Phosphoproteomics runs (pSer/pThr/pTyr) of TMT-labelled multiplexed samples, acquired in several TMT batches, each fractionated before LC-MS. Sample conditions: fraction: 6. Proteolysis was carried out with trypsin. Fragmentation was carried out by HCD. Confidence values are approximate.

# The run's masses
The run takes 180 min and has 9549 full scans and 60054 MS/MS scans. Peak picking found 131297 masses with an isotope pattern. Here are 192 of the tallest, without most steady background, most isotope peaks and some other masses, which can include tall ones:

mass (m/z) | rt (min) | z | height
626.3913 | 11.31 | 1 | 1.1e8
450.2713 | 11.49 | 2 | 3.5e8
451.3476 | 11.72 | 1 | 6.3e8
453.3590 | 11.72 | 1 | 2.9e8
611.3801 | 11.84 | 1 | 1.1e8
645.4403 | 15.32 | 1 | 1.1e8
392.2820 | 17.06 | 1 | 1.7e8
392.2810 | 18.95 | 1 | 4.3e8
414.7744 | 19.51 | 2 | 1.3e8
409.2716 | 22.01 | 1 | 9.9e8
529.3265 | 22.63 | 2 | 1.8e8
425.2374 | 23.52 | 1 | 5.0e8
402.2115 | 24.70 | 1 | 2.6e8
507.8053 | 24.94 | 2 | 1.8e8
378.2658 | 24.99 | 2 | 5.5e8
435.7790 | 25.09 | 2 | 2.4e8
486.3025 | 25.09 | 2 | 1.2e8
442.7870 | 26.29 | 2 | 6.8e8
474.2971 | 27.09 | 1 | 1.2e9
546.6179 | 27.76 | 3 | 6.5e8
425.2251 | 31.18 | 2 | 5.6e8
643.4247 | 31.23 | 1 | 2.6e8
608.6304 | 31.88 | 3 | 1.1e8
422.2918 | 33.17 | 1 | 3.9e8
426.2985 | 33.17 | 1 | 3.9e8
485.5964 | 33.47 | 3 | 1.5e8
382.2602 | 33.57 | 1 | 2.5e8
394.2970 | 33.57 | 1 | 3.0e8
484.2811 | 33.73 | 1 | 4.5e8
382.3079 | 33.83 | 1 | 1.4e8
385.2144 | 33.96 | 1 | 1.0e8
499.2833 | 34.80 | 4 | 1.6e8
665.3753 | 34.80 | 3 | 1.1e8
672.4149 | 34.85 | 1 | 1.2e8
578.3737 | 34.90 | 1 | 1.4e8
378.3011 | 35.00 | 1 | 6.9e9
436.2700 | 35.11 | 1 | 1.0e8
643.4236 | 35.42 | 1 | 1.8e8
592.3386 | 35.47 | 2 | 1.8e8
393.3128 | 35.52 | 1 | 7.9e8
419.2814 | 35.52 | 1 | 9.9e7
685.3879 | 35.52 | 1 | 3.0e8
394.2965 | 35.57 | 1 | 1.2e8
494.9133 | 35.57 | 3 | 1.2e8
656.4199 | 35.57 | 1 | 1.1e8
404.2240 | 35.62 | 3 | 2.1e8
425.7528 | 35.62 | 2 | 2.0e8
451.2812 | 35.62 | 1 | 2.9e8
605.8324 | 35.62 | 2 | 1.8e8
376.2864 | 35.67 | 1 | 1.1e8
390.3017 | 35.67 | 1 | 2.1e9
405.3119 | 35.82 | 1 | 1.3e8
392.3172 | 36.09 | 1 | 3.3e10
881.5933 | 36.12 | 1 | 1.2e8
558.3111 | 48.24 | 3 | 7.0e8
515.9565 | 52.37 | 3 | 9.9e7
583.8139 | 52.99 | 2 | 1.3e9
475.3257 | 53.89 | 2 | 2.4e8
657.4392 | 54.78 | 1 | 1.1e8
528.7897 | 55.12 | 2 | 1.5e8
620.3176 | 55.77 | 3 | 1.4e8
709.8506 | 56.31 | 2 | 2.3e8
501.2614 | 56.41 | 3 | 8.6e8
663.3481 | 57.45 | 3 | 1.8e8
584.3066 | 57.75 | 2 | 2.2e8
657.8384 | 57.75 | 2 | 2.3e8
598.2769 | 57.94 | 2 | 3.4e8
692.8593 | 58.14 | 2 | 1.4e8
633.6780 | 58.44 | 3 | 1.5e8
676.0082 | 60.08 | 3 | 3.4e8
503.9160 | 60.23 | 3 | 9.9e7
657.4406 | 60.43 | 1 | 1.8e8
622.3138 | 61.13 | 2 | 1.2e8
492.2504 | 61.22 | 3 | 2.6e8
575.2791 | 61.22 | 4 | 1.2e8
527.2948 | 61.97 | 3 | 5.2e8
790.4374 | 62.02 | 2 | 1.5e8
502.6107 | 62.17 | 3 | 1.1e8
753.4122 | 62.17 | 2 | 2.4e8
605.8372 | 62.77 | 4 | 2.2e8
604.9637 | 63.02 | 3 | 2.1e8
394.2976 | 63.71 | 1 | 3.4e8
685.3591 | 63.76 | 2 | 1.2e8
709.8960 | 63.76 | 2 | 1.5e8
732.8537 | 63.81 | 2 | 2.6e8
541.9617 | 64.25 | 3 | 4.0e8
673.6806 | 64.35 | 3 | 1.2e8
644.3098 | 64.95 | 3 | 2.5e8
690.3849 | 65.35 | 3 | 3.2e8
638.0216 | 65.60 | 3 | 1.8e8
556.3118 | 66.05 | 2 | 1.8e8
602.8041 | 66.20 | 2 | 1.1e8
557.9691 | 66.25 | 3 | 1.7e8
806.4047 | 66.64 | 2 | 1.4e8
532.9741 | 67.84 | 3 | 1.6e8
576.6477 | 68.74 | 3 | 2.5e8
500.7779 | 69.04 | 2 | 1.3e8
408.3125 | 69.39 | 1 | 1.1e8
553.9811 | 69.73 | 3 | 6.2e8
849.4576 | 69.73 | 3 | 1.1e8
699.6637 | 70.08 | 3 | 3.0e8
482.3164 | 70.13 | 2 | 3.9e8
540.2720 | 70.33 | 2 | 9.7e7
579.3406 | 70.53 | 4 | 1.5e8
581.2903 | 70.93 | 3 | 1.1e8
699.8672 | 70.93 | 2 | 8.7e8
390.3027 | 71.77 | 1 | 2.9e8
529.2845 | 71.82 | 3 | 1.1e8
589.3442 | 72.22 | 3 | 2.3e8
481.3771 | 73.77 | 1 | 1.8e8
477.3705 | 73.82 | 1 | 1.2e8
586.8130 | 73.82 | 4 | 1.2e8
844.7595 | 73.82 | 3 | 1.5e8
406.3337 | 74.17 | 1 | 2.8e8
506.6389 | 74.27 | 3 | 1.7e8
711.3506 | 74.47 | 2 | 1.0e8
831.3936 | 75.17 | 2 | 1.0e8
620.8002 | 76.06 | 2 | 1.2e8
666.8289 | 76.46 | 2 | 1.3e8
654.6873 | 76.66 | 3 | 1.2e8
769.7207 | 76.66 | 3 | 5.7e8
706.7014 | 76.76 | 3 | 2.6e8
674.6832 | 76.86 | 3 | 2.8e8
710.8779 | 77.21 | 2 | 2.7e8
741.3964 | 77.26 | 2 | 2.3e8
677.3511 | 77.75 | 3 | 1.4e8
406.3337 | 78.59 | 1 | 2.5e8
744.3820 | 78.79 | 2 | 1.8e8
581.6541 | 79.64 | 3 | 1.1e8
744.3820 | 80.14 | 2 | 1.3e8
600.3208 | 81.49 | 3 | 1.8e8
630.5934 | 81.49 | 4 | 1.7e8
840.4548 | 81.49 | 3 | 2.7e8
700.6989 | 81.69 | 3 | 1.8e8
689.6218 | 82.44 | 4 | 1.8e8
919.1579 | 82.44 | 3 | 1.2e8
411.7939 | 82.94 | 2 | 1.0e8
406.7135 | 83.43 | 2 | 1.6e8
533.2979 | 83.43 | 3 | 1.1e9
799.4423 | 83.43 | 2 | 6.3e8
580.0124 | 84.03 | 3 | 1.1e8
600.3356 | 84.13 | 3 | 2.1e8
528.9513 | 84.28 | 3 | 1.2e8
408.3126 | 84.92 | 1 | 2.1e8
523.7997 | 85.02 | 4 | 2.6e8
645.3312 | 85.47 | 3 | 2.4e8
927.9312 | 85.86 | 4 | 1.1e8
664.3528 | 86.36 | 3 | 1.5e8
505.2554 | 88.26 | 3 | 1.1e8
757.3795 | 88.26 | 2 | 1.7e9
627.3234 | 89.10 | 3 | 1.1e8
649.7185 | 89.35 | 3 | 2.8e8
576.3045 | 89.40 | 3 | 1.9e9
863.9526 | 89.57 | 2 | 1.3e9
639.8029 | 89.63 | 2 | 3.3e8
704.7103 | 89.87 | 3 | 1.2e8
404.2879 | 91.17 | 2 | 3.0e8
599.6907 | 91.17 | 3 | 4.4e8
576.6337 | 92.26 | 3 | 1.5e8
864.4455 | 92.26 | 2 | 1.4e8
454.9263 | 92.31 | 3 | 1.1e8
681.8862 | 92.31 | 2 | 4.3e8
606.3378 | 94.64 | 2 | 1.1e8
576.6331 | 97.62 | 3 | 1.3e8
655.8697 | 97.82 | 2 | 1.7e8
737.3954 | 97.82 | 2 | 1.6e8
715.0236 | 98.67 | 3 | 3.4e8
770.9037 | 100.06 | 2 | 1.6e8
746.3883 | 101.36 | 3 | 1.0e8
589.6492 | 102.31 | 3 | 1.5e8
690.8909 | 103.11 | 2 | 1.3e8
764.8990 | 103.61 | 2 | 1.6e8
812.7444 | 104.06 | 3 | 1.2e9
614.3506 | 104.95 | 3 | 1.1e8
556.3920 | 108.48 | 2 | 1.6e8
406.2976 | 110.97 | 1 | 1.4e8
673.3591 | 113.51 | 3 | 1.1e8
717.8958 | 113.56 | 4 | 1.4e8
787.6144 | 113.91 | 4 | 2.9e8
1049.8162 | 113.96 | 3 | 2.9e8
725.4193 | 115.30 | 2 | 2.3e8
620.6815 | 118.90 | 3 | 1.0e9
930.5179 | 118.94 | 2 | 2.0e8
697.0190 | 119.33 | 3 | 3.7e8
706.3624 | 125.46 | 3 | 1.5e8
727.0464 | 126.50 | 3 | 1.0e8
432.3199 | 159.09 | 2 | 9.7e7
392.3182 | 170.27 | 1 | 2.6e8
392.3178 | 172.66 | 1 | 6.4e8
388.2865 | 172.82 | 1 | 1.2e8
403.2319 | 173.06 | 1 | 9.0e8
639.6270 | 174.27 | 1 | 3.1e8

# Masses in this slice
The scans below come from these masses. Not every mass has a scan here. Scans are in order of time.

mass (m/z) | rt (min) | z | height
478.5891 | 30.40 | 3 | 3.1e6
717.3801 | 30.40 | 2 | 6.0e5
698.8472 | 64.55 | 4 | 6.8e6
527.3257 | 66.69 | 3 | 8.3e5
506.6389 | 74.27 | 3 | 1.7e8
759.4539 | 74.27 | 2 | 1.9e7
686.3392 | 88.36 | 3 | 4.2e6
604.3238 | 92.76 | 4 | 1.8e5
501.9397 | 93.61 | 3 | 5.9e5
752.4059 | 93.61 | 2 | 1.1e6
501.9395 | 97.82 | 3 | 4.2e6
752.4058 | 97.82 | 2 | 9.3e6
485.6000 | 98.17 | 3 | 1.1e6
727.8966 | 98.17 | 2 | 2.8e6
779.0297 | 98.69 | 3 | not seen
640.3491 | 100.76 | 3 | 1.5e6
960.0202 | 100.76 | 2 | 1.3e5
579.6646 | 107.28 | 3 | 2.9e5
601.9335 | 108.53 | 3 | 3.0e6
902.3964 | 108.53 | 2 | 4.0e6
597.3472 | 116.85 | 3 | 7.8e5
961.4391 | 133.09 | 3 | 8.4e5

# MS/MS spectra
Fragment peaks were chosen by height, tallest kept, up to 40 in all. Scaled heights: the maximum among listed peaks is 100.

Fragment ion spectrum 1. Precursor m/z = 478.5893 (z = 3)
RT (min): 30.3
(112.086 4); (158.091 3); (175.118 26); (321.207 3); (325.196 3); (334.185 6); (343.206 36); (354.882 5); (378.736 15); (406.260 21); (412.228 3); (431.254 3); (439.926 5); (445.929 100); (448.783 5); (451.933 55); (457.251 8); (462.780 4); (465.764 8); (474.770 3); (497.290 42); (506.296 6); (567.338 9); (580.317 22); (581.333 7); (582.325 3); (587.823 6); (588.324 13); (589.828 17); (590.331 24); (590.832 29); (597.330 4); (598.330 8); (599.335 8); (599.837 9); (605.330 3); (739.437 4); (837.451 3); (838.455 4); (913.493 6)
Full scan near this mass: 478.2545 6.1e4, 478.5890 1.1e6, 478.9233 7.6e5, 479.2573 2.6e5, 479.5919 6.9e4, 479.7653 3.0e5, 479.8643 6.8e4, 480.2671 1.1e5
Suggested sequence: (+304.21)-TPPRPAS(+79.97)PAR - 99%
Explained peaks: y1 at 175.118, y3 at 343.206, b1 at 406.260, b4^2 at 378.736, b6^2 at 462.780, y1-NH3 at 158.091, y3-H2O at 325.196, y4-H3PO4 at 412.228, y6-H3PO4 at 580.317, y9-H3PO4^2 at 465.764, b4-NH3 at 739.437, b7-H3PO4^2 at 497.290, b9-H3PO4^2 at 581.333, p-H3PO4^3 at 445.929, immonium R-NH3 at 112.086

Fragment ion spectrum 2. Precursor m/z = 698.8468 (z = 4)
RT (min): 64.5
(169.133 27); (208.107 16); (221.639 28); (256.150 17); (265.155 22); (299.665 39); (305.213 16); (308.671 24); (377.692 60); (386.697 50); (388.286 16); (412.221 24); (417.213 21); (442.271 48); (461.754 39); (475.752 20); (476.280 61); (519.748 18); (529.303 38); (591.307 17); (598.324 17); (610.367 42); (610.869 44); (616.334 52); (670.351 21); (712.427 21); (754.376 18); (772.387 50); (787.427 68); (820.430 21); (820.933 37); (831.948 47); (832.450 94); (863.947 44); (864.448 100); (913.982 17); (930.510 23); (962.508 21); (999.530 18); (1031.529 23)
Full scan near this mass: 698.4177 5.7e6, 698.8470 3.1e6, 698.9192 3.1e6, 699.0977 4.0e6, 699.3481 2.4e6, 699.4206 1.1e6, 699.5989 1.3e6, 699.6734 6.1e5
Suggested sequence: (+304.21)-HSSSS(+79.97)PVSGTM(+15.99)DK(+304.21)PVDLSTR - 75%; (+304.21)-HSSS(+79.97)SPVSGTM(+15.99)DK(+304.21)PVDLSTR - 20%
The site of the modification is ambiguous.
Explained peaks, assuming the first: y4 at 476.280, y5 at 591.307, y7 at 787.427, y8^2 at 610.367, y12^2 at 820.430, y13^2 at 863.947, b1 at 442.271, b1^2 at 221.639, b2 at 529.303, b2^2 at 265.155, b3 at 616.334, b3^2 at 308.671, y13-CH4SO^2 at 831.948, b2-H2O^2 at 256.150, b3-H2O at 598.324, b3-H2O^2 at 299.665, b5-H3PO4 at 772.387, b5-H3PO4^2 at 386.697, intact tag at 305.213, y8^2 M+1 at 610.869, y12^2 M+1 at 820.933, y13-CH4SO^2 M+1 at 832.450

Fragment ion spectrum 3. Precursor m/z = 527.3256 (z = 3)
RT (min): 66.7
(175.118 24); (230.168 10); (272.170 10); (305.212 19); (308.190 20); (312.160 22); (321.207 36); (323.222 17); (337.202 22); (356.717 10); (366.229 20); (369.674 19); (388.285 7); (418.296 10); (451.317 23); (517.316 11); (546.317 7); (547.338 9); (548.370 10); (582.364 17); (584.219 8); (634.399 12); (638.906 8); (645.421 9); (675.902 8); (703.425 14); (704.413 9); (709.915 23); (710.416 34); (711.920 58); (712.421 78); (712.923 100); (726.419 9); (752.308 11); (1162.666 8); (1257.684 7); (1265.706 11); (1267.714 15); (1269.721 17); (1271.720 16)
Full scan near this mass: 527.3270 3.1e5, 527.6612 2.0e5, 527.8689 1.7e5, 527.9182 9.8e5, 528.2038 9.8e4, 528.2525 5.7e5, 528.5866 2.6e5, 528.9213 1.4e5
Suggested sequence: (+304.21)-IESPK(+304.21)LER - 90%
Explained peaks: y1 at 175.118, y6^2 at 517.316, y7 at 1162.666, b1 at 418.296, b2 at 547.338, b5^2 at 582.364, b6^2 at 638.906, b7^2 at 703.425, intact tag at 305.212

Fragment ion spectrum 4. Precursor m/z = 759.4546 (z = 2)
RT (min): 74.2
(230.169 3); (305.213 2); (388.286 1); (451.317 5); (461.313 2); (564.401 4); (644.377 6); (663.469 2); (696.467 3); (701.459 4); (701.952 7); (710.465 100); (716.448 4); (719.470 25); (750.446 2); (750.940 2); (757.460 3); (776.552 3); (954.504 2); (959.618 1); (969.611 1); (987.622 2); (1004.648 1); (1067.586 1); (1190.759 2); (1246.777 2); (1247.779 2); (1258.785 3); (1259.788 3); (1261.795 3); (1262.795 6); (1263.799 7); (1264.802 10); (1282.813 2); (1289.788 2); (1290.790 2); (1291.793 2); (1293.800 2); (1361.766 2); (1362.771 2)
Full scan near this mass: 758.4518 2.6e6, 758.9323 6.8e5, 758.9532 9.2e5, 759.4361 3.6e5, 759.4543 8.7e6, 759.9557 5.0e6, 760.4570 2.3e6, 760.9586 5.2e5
Suggested sequence: (+304.21)-RNS(+79.97)LVLK(+304.21) - 95%
Explained peaks: y1 at 451.317, y2 at 564.401, y3 at 663.469, y4 at 776.552, b1 at 461.313, b5 at 954.504, b6 at 1067.586, y6-H3PO4 at 959.618, b3-H3PO4 at 644.377, b4-H3PO4 at 757.460, b6-H3PO4 at 969.611, p-H3PO4^2 at 710.465, p-H2O^2 at 750.446, p-NH3^2 at 750.940, intact tag at 305.213

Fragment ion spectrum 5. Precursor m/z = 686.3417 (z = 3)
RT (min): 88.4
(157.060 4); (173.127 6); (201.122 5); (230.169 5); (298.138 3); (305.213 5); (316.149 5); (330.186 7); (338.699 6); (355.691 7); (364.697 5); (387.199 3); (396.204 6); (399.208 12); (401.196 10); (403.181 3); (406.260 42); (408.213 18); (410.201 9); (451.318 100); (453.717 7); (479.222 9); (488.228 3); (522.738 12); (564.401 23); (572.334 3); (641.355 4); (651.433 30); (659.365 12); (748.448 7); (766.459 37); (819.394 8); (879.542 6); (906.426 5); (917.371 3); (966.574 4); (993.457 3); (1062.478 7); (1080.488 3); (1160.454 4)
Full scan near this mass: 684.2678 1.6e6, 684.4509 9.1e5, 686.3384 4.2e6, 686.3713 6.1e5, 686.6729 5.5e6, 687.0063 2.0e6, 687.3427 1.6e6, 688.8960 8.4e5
Suggested sequence: (+304.21)-TPS(+79.97)SC(+57.02)SSSLDSIK(+304.21) - 70%; (+304.21)-TPSS(+79.97)C(+57.02)SSSLDSIK(+304.21) - 30%
The site of the modification is ambiguous.
Explained peaks, assuming the first: y1 at 451.318, y2 at 564.401, y3 at 651.433, y4 at 766.459, y5 at 879.542, y6 at 966.574, b1 at 406.260, b5 at 917.371, y4-H2O at 748.448, b3-H3PO4 at 572.334, b4-H3PO4 at 659.365, b5-H3PO4 at 819.394, b6-H3PO4 at 906.426, b7-H3PO4 at 993.457, b8-H3PO4 at 1080.488, b8-H2O at 1160.454, int. SL-CO at 173.127, int. SL at 201.122, int. SLD-H2O at 298.138, int. SLD at 316.149, int. SSLD at 403.181, intact tag at 305.213

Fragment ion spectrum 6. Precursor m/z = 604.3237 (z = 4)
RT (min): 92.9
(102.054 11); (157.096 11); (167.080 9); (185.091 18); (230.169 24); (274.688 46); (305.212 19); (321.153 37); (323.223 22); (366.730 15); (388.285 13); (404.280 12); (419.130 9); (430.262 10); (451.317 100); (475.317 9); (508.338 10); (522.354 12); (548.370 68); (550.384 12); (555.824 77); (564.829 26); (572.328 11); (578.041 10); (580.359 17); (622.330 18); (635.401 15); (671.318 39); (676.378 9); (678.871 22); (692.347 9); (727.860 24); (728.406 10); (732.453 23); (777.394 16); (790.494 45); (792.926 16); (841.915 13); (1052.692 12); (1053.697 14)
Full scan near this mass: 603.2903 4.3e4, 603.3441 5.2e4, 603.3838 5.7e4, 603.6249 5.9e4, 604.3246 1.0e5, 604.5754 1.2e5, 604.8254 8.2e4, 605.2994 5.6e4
Suggested sequence: (+304.21)-TRLS(+79.97)EPGTDLVEPSPK(+304.21) - 55%; (+304.21)-T(+79.97)RLSEPGTDLVEPSPK(+304.21) - 20%; (+304.21)-TRLSEPGT(+79.97)DLVEPSPK(+304.21) - 20%
The site of the modification is ambiguous.
Explained peaks, assuming the first: y1 at 451.317, y2 at 548.370, y2^2 at 274.688, y3 at 635.401, y4 at 732.453, y4^2 at 366.730, b9^2 at 671.318, b10^2 at 727.860, b11^2 at 777.394, b12^2 at 841.915, b9-H3PO4^2 at 622.330, b10-H3PO4^2 at 678.871, b11-H3PO4^2 at 728.406, b12-H3PO4^2 at 792.926, int. PS-CO at 157.096, int. PS-H2O at 167.080, int. PS at 185.091, immonium E at 102.054, intact tag at 305.212

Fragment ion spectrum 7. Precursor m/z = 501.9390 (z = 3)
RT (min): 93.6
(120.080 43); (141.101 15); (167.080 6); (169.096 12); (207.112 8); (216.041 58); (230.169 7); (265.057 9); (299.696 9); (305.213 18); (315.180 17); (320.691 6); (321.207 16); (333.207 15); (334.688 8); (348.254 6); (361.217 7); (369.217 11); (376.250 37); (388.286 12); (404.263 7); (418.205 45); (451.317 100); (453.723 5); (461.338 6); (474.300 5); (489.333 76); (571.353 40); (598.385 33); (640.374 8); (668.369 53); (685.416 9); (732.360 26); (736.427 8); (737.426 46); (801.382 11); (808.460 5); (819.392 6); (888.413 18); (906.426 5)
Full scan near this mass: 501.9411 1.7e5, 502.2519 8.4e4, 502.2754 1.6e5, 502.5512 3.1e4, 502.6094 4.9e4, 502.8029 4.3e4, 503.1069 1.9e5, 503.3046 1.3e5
Suggested sequence: (+304.21)-AIY(+79.97)SSFK(+304.21) - 99%
Explained peaks: y1 at 451.317, y2 at 598.385, y2^2 at 299.696, y3 at 685.416, b1 at 376.250, b2 at 489.333, b3 at 732.360, b4 at 819.392, b5 at 906.426, b4-H2O at 801.382, b5-H2O at 888.413, a1 at 348.254, a2 at 461.338, immonium F at 120.080, immonium Y(ph) at 216.041, intact tag at 305.213

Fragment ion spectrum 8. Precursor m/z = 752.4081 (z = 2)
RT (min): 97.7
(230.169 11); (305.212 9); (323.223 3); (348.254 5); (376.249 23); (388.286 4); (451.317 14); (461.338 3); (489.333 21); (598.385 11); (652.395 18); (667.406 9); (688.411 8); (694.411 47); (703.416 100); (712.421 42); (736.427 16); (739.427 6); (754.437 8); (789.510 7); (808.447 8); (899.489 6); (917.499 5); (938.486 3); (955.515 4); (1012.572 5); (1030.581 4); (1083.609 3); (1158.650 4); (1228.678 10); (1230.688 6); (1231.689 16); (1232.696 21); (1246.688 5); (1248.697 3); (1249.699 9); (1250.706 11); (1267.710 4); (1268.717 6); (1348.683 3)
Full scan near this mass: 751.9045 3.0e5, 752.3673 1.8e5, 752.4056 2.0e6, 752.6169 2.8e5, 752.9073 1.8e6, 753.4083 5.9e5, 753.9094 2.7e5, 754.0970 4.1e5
Same neutral mass as scan 7, in a different charge state, but 4 min later. A modification may sit on another residue here, which would move the fragments between the two sites. Recurring here: that scan's b1, b2, y1 and y2.
Suggested sequence: (+304.21)-AIYSS(+79.97)FK(+304.21) - 98%
Explained peaks: y1 at 451.317, y2 at 598.385, b1 at 376.249, b2 at 489.333, b3 at 652.395, b4 at 739.427, y3-H3PO4 at 667.406, y4-H3PO4 at 754.437, y5-H3PO4 at 917.499, y6-H3PO4 at 1030.581, b5-H3PO4 at 808.447, b6-H3PO4 at 955.515, a1 at 348.254, a2 at 461.338, p-H3PO4^2 at 703.416, intact tag at 305.212

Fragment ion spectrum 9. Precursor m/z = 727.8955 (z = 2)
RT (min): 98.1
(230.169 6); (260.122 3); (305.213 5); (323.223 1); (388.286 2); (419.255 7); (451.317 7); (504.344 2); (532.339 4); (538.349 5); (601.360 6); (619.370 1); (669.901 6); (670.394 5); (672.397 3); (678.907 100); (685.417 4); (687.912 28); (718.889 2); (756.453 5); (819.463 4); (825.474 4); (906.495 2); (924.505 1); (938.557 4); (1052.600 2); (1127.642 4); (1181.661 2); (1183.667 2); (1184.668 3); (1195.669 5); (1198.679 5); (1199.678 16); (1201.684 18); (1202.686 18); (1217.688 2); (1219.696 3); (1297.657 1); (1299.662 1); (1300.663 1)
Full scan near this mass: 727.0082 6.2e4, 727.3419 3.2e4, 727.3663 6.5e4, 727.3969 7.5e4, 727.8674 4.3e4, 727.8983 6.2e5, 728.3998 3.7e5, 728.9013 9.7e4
Suggested sequence: (+304.21)-NLS(+79.97)AFSK(+304.21) - 99%
Explained peaks: y1 at 451.317, y2 at 538.349, y3 at 685.417, y4 at 756.453, b1 at 419.255, b2 at 532.339, y5-H3PO4 at 825.474, y6-H3PO4 at 938.557, b3-H3PO4 at 601.360, b4-H3PO4 at 672.397, b5-H3PO4 at 819.463, b6-H3PO4 at 906.495, a2 at 504.344, p-H3PO4^2 at 678.907, p-H2O^2 at 718.889, intact tag at 305.213

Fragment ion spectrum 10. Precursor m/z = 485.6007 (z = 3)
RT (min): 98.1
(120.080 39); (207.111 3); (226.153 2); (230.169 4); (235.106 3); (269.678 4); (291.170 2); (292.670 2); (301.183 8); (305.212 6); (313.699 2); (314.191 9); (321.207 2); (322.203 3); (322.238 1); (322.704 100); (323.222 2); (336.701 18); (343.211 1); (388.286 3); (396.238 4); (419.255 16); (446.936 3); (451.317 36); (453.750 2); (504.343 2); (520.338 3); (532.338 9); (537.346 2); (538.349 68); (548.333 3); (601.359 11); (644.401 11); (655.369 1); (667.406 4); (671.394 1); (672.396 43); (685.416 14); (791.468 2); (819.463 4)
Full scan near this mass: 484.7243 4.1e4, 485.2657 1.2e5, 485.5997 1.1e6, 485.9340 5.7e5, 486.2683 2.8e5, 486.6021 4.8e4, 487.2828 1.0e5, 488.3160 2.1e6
The same neutral mass as scan 9, at another charge and at about the same time. Shared peaks include scan 9's b1, b2, y1, y2 and y3.
Suggested sequence: (+304.21)-NLS(+79.97)AFSK(+304.21) - 99%
Explained peaks: y1 at 451.317, y2 at 538.349, y2^2 at 269.678, y3 at 685.416, y3^2 at 343.211, b1 at 419.255, b2 at 532.338, y2-H2O at 520.338, y3-H2O at 667.406, b3-H3PO4 at 601.359, b4-H3PO4 at 672.396, b5-H3PO4 at 819.463, a2 at 504.343, int. FS-CO at 207.111, int. FS at 235.106, immonium F at 120.080, intact tag at 305.212

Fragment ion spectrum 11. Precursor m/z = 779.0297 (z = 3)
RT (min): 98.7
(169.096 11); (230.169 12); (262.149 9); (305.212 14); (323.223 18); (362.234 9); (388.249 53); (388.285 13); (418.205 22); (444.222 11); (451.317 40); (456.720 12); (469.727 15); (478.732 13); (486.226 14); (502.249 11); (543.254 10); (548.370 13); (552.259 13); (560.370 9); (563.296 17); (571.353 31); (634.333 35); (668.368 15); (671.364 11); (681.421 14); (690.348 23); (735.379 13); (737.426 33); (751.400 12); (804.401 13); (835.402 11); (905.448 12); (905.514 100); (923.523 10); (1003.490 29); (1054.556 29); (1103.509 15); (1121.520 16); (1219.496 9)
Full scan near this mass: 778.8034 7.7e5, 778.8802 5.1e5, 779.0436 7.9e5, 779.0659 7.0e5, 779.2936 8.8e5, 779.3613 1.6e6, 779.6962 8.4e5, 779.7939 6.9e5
Suggested sequence: (+304.21)-EEATS(+79.97)TSEIPAPS(+79.97)PIVSR - 50%; (+304.21)-EEATSTS(+79.97)EIPAPS(+79.97)PIVSR - 30%; (+304.21)-EEATST(+79.97)SEIPAPS(+79.97)PIVSR - 15%
The site of the modification is ambiguous.
Explained peaks, assuming the first: y2 at 262.149, y5 at 571.353, y7 at 835.402, y7^2 at 418.205, y9 at 1003.490, y9^2 at 502.249, b2 at 563.296, b3 at 634.333, b4 at 735.379, b8 at 1219.496, y7-H3PO4 at 737.426, y9-H3PO4 at 905.514, y13-H3PO4^2 at 668.368, b5-H3PO4 at 804.401, b6-H3PO4 at 905.448, b8-H3PO4 at 1121.520, int. PA at 169.096, intact tag at 305.212

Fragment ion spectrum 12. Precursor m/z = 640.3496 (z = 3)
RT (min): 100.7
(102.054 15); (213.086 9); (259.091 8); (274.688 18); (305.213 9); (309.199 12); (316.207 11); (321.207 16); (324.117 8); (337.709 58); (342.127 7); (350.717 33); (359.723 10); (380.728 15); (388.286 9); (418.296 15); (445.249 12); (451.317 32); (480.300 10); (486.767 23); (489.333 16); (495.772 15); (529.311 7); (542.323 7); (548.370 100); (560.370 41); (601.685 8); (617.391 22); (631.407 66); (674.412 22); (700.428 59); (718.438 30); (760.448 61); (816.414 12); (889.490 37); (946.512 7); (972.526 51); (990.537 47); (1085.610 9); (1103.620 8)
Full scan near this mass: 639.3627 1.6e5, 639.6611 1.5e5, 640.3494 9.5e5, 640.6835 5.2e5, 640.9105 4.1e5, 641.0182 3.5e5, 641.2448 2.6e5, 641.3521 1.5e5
Suggested sequence: (+304.21)-LAAAEETITS(+79.97)PK(+304.21) - 99%
Explained peaks: y1 at 451.317, y2 at 548.370, y2^2 at 274.688, y4 at 816.414, b1 at 418.296, b2 at 489.333, b3 at 560.370, b4 at 631.407, b5 at 760.448, b6 at 889.490, b7 at 990.537, b8 at 1103.620, y3-H3PO4 at 617.391, y3-H3PO4^2 at 309.199, y4-H3PO4 at 718.438, y4-H3PO4^2 at 359.723, b7-H2O at 972.526, b8-H2O at 1085.610, int. EE at 259.091, immonium E at 102.054, intact tag at 305.213

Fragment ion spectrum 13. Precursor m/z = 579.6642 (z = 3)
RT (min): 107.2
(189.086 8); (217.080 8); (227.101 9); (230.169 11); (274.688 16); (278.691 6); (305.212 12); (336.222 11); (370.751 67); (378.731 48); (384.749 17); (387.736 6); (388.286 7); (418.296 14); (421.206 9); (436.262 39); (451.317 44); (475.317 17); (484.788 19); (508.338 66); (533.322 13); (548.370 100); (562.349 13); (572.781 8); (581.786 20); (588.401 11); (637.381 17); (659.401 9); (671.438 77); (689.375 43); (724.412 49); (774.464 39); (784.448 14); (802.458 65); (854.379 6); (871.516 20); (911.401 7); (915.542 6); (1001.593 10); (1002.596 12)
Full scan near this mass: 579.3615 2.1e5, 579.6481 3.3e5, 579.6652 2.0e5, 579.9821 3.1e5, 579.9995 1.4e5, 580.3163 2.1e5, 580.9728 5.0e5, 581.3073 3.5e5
Suggested sequence: (+304.21)-LGLT(+79.97)PPPEPK(+304.21) - 99%
Explained peaks: y1 at 451.317, y2 at 548.370, y2^2 at 274.688, y4 at 774.464, y4^2 at 387.736, y5 at 871.516, y5^2 at 436.262, y6^2 at 484.788, b1 at 418.296, b2 at 475.317, b3 at 588.401, y3-H2O at 659.401, y4-H2O^2 at 378.731, b4-H3PO4 at 671.438, int. PE at 227.101, int. PPPE at 421.206, intact tag at 305.212

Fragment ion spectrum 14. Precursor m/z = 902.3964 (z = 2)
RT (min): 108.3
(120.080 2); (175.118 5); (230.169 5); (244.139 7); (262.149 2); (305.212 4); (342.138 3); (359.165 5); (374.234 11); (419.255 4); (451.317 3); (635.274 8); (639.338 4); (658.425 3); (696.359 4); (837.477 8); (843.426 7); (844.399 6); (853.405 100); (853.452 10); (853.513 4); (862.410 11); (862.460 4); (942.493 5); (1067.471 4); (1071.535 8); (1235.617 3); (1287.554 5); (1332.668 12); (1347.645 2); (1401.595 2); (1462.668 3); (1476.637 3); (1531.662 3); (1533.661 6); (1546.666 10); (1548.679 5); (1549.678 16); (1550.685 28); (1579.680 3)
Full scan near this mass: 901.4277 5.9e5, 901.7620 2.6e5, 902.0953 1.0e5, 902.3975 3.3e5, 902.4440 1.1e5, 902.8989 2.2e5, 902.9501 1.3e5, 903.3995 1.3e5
Suggested sequence: (+304.21)-NGYGFVEFEDS(+79.97)R - 99%
Explained peaks: y1 at 175.118, b1 at 419.255, b3 at 639.338, b4 at 696.359, b5 at 843.426, b6 at 942.493, b7 at 1071.535, b9 at 1347.645, b10 at 1462.668, y2-H3PO4 at 244.139, y3-H3PO4 at 359.165, y5-H3PO4 at 635.274, y9-H3PO4 at 1067.471, y11-H3PO4 at 1287.554, p-H3PO4^2 at 853.405, immonium F at 120.080, intact tag at 305.212

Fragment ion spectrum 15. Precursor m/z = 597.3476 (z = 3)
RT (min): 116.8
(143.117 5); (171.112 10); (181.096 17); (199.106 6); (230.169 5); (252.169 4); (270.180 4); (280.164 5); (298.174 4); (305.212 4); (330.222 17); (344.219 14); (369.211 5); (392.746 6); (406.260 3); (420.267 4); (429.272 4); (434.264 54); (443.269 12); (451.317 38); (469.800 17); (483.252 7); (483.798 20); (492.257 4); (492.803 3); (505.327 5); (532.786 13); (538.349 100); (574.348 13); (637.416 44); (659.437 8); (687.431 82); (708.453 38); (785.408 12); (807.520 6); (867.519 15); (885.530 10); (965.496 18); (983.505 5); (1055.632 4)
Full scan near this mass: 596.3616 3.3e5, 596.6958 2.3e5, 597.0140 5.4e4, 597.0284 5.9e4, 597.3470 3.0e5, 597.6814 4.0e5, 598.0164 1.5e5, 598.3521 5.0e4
Suggested sequence: (+304.21)-TVS(+79.97)LPTVAVSK(+304.21) - 98%
Explained peaks: y1 at 451.317, y2 at 538.349, y3 at 637.416, y4 at 708.453, y5 at 807.520, b1 at 406.260, b2 at 505.327, b4 at 785.408, b6 at 983.505, b3-H3PO4 at 574.348, b4-H3PO4 at 687.431, b6-H3PO4 at 885.530, b6-H2O at 965.496, b8-H3PO4 at 1055.632, int. VA-CO at 143.117, int. VA at 171.112, int. PT-H2O at 181.096, int. PT at 199.106, int. VAV at 270.180, int. PTV-H2O at 280.164, int. PTV at 298.174, int. PTVA at 369.211, intact tag at 305.212

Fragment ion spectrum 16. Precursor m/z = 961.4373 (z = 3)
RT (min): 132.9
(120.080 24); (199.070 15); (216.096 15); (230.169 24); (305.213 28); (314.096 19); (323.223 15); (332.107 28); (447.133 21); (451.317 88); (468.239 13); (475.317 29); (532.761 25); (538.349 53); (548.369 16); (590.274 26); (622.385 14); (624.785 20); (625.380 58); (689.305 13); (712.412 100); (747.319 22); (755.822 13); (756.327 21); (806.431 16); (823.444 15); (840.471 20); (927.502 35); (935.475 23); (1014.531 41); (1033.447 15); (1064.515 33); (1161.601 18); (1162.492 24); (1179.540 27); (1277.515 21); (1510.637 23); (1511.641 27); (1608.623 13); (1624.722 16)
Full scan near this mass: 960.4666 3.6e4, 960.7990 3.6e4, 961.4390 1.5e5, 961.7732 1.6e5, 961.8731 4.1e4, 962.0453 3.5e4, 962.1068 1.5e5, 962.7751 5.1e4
Suggested sequence: (+304.21)-GLFS(+79.97)DEEDSEDLFSSQSSSK(+304.21) - 99%
Explained peaks: y1 at 451.317, y2 at 538.349, y3 at 625.380, y4 at 712.412, y5 at 840.471, y6 at 927.502, y7 at 1014.531, y8 at 1161.601, b2 at 475.317, b3 at 622.385, b6 at 1033.447, b7 at 1162.492, b8 at 1277.515, b11 at 1608.623, y5-NH3 at 823.444, b5-H3PO4 at 806.431, b6-H3PO4 at 935.475, b7-H3PO4 at 1064.515, b8-H3PO4 at 1179.540, b11-H3PO4 at 1510.637, int. SQ at 216.096, int. EDS-H2O at 314.096, int. EDS at 332.107, int. DSED at 447.133, immonium F at 120.080, intact tag at 305.213, b11-H3PO4 M+1 at 1511.641

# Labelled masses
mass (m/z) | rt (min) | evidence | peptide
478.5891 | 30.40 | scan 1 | (+304.21)-TPPRPAS(+79.97)PAR
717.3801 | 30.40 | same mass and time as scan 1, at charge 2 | (+304.21)-TPPRPAS(+79.97)PAR
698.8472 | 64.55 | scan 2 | (+304.21)-HSSSS(+79.97)PVSGTM(+15.99)DK(+304.21)PVDLSTR (site uncertain)
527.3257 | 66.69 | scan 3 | (+304.21)-IESPK(+304.21)LER
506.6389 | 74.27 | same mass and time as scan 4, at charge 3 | (+304.21)-RNS(+79.97)LVLK(+304.21)
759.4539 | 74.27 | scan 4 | (+304.21)-RNS(+79.97)LVLK(+304.21)
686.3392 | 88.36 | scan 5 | (+304.21)-TPS(+79.97)SC(+57.02)SSSLDSIK(+304.21) (site uncertain)
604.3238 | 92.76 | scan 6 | (+304.21)-TRLS(+79.97)EPGTDLVEPSPK(+304.21) (site uncertain)
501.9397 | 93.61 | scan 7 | (+304.21)-AIY(+79.97)SSFK(+304.21)
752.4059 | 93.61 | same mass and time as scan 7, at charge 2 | (+304.21)-AIY(+79.97)SSFK(+304.21)
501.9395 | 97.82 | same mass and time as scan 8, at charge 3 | (+304.21)-AIYSS(+79.97)FK(+304.21)
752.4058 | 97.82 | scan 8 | (+304.21)-AIYSS(+79.97)FK(+304.21)
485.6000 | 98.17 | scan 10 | (+304.21)-NLS(+79.97)AFSK(+304.21)
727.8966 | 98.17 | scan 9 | (+304.21)-NLS(+79.97)AFSK(+304.21)
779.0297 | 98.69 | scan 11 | (+304.21)-EEATS(+79.97)TSEIPAPS(+79.97)PIVSR (site uncertain)
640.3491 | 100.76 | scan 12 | (+304.21)-LAAAEETITS(+79.97)PK(+304.21)
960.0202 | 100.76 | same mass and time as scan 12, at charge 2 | (+304.21)-LAAAEETITS(+79.97)PK(+304.21)
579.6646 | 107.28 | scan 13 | (+304.21)-LGLT(+79.97)PPPEPK(+304.21)
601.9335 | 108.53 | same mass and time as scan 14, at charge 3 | (+304.21)-NGYGFVEFEDS(+79.97)R
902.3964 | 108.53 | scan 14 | (+304.21)-NGYGFVEFEDS(+79.97)R
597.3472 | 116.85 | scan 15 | (+304.21)-TVS(+79.97)LPTVAVSK(+304.21)
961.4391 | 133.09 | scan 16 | (+304.21)-GLFS(+79.97)DEEDSEDLFSSQSSSK(+304.21)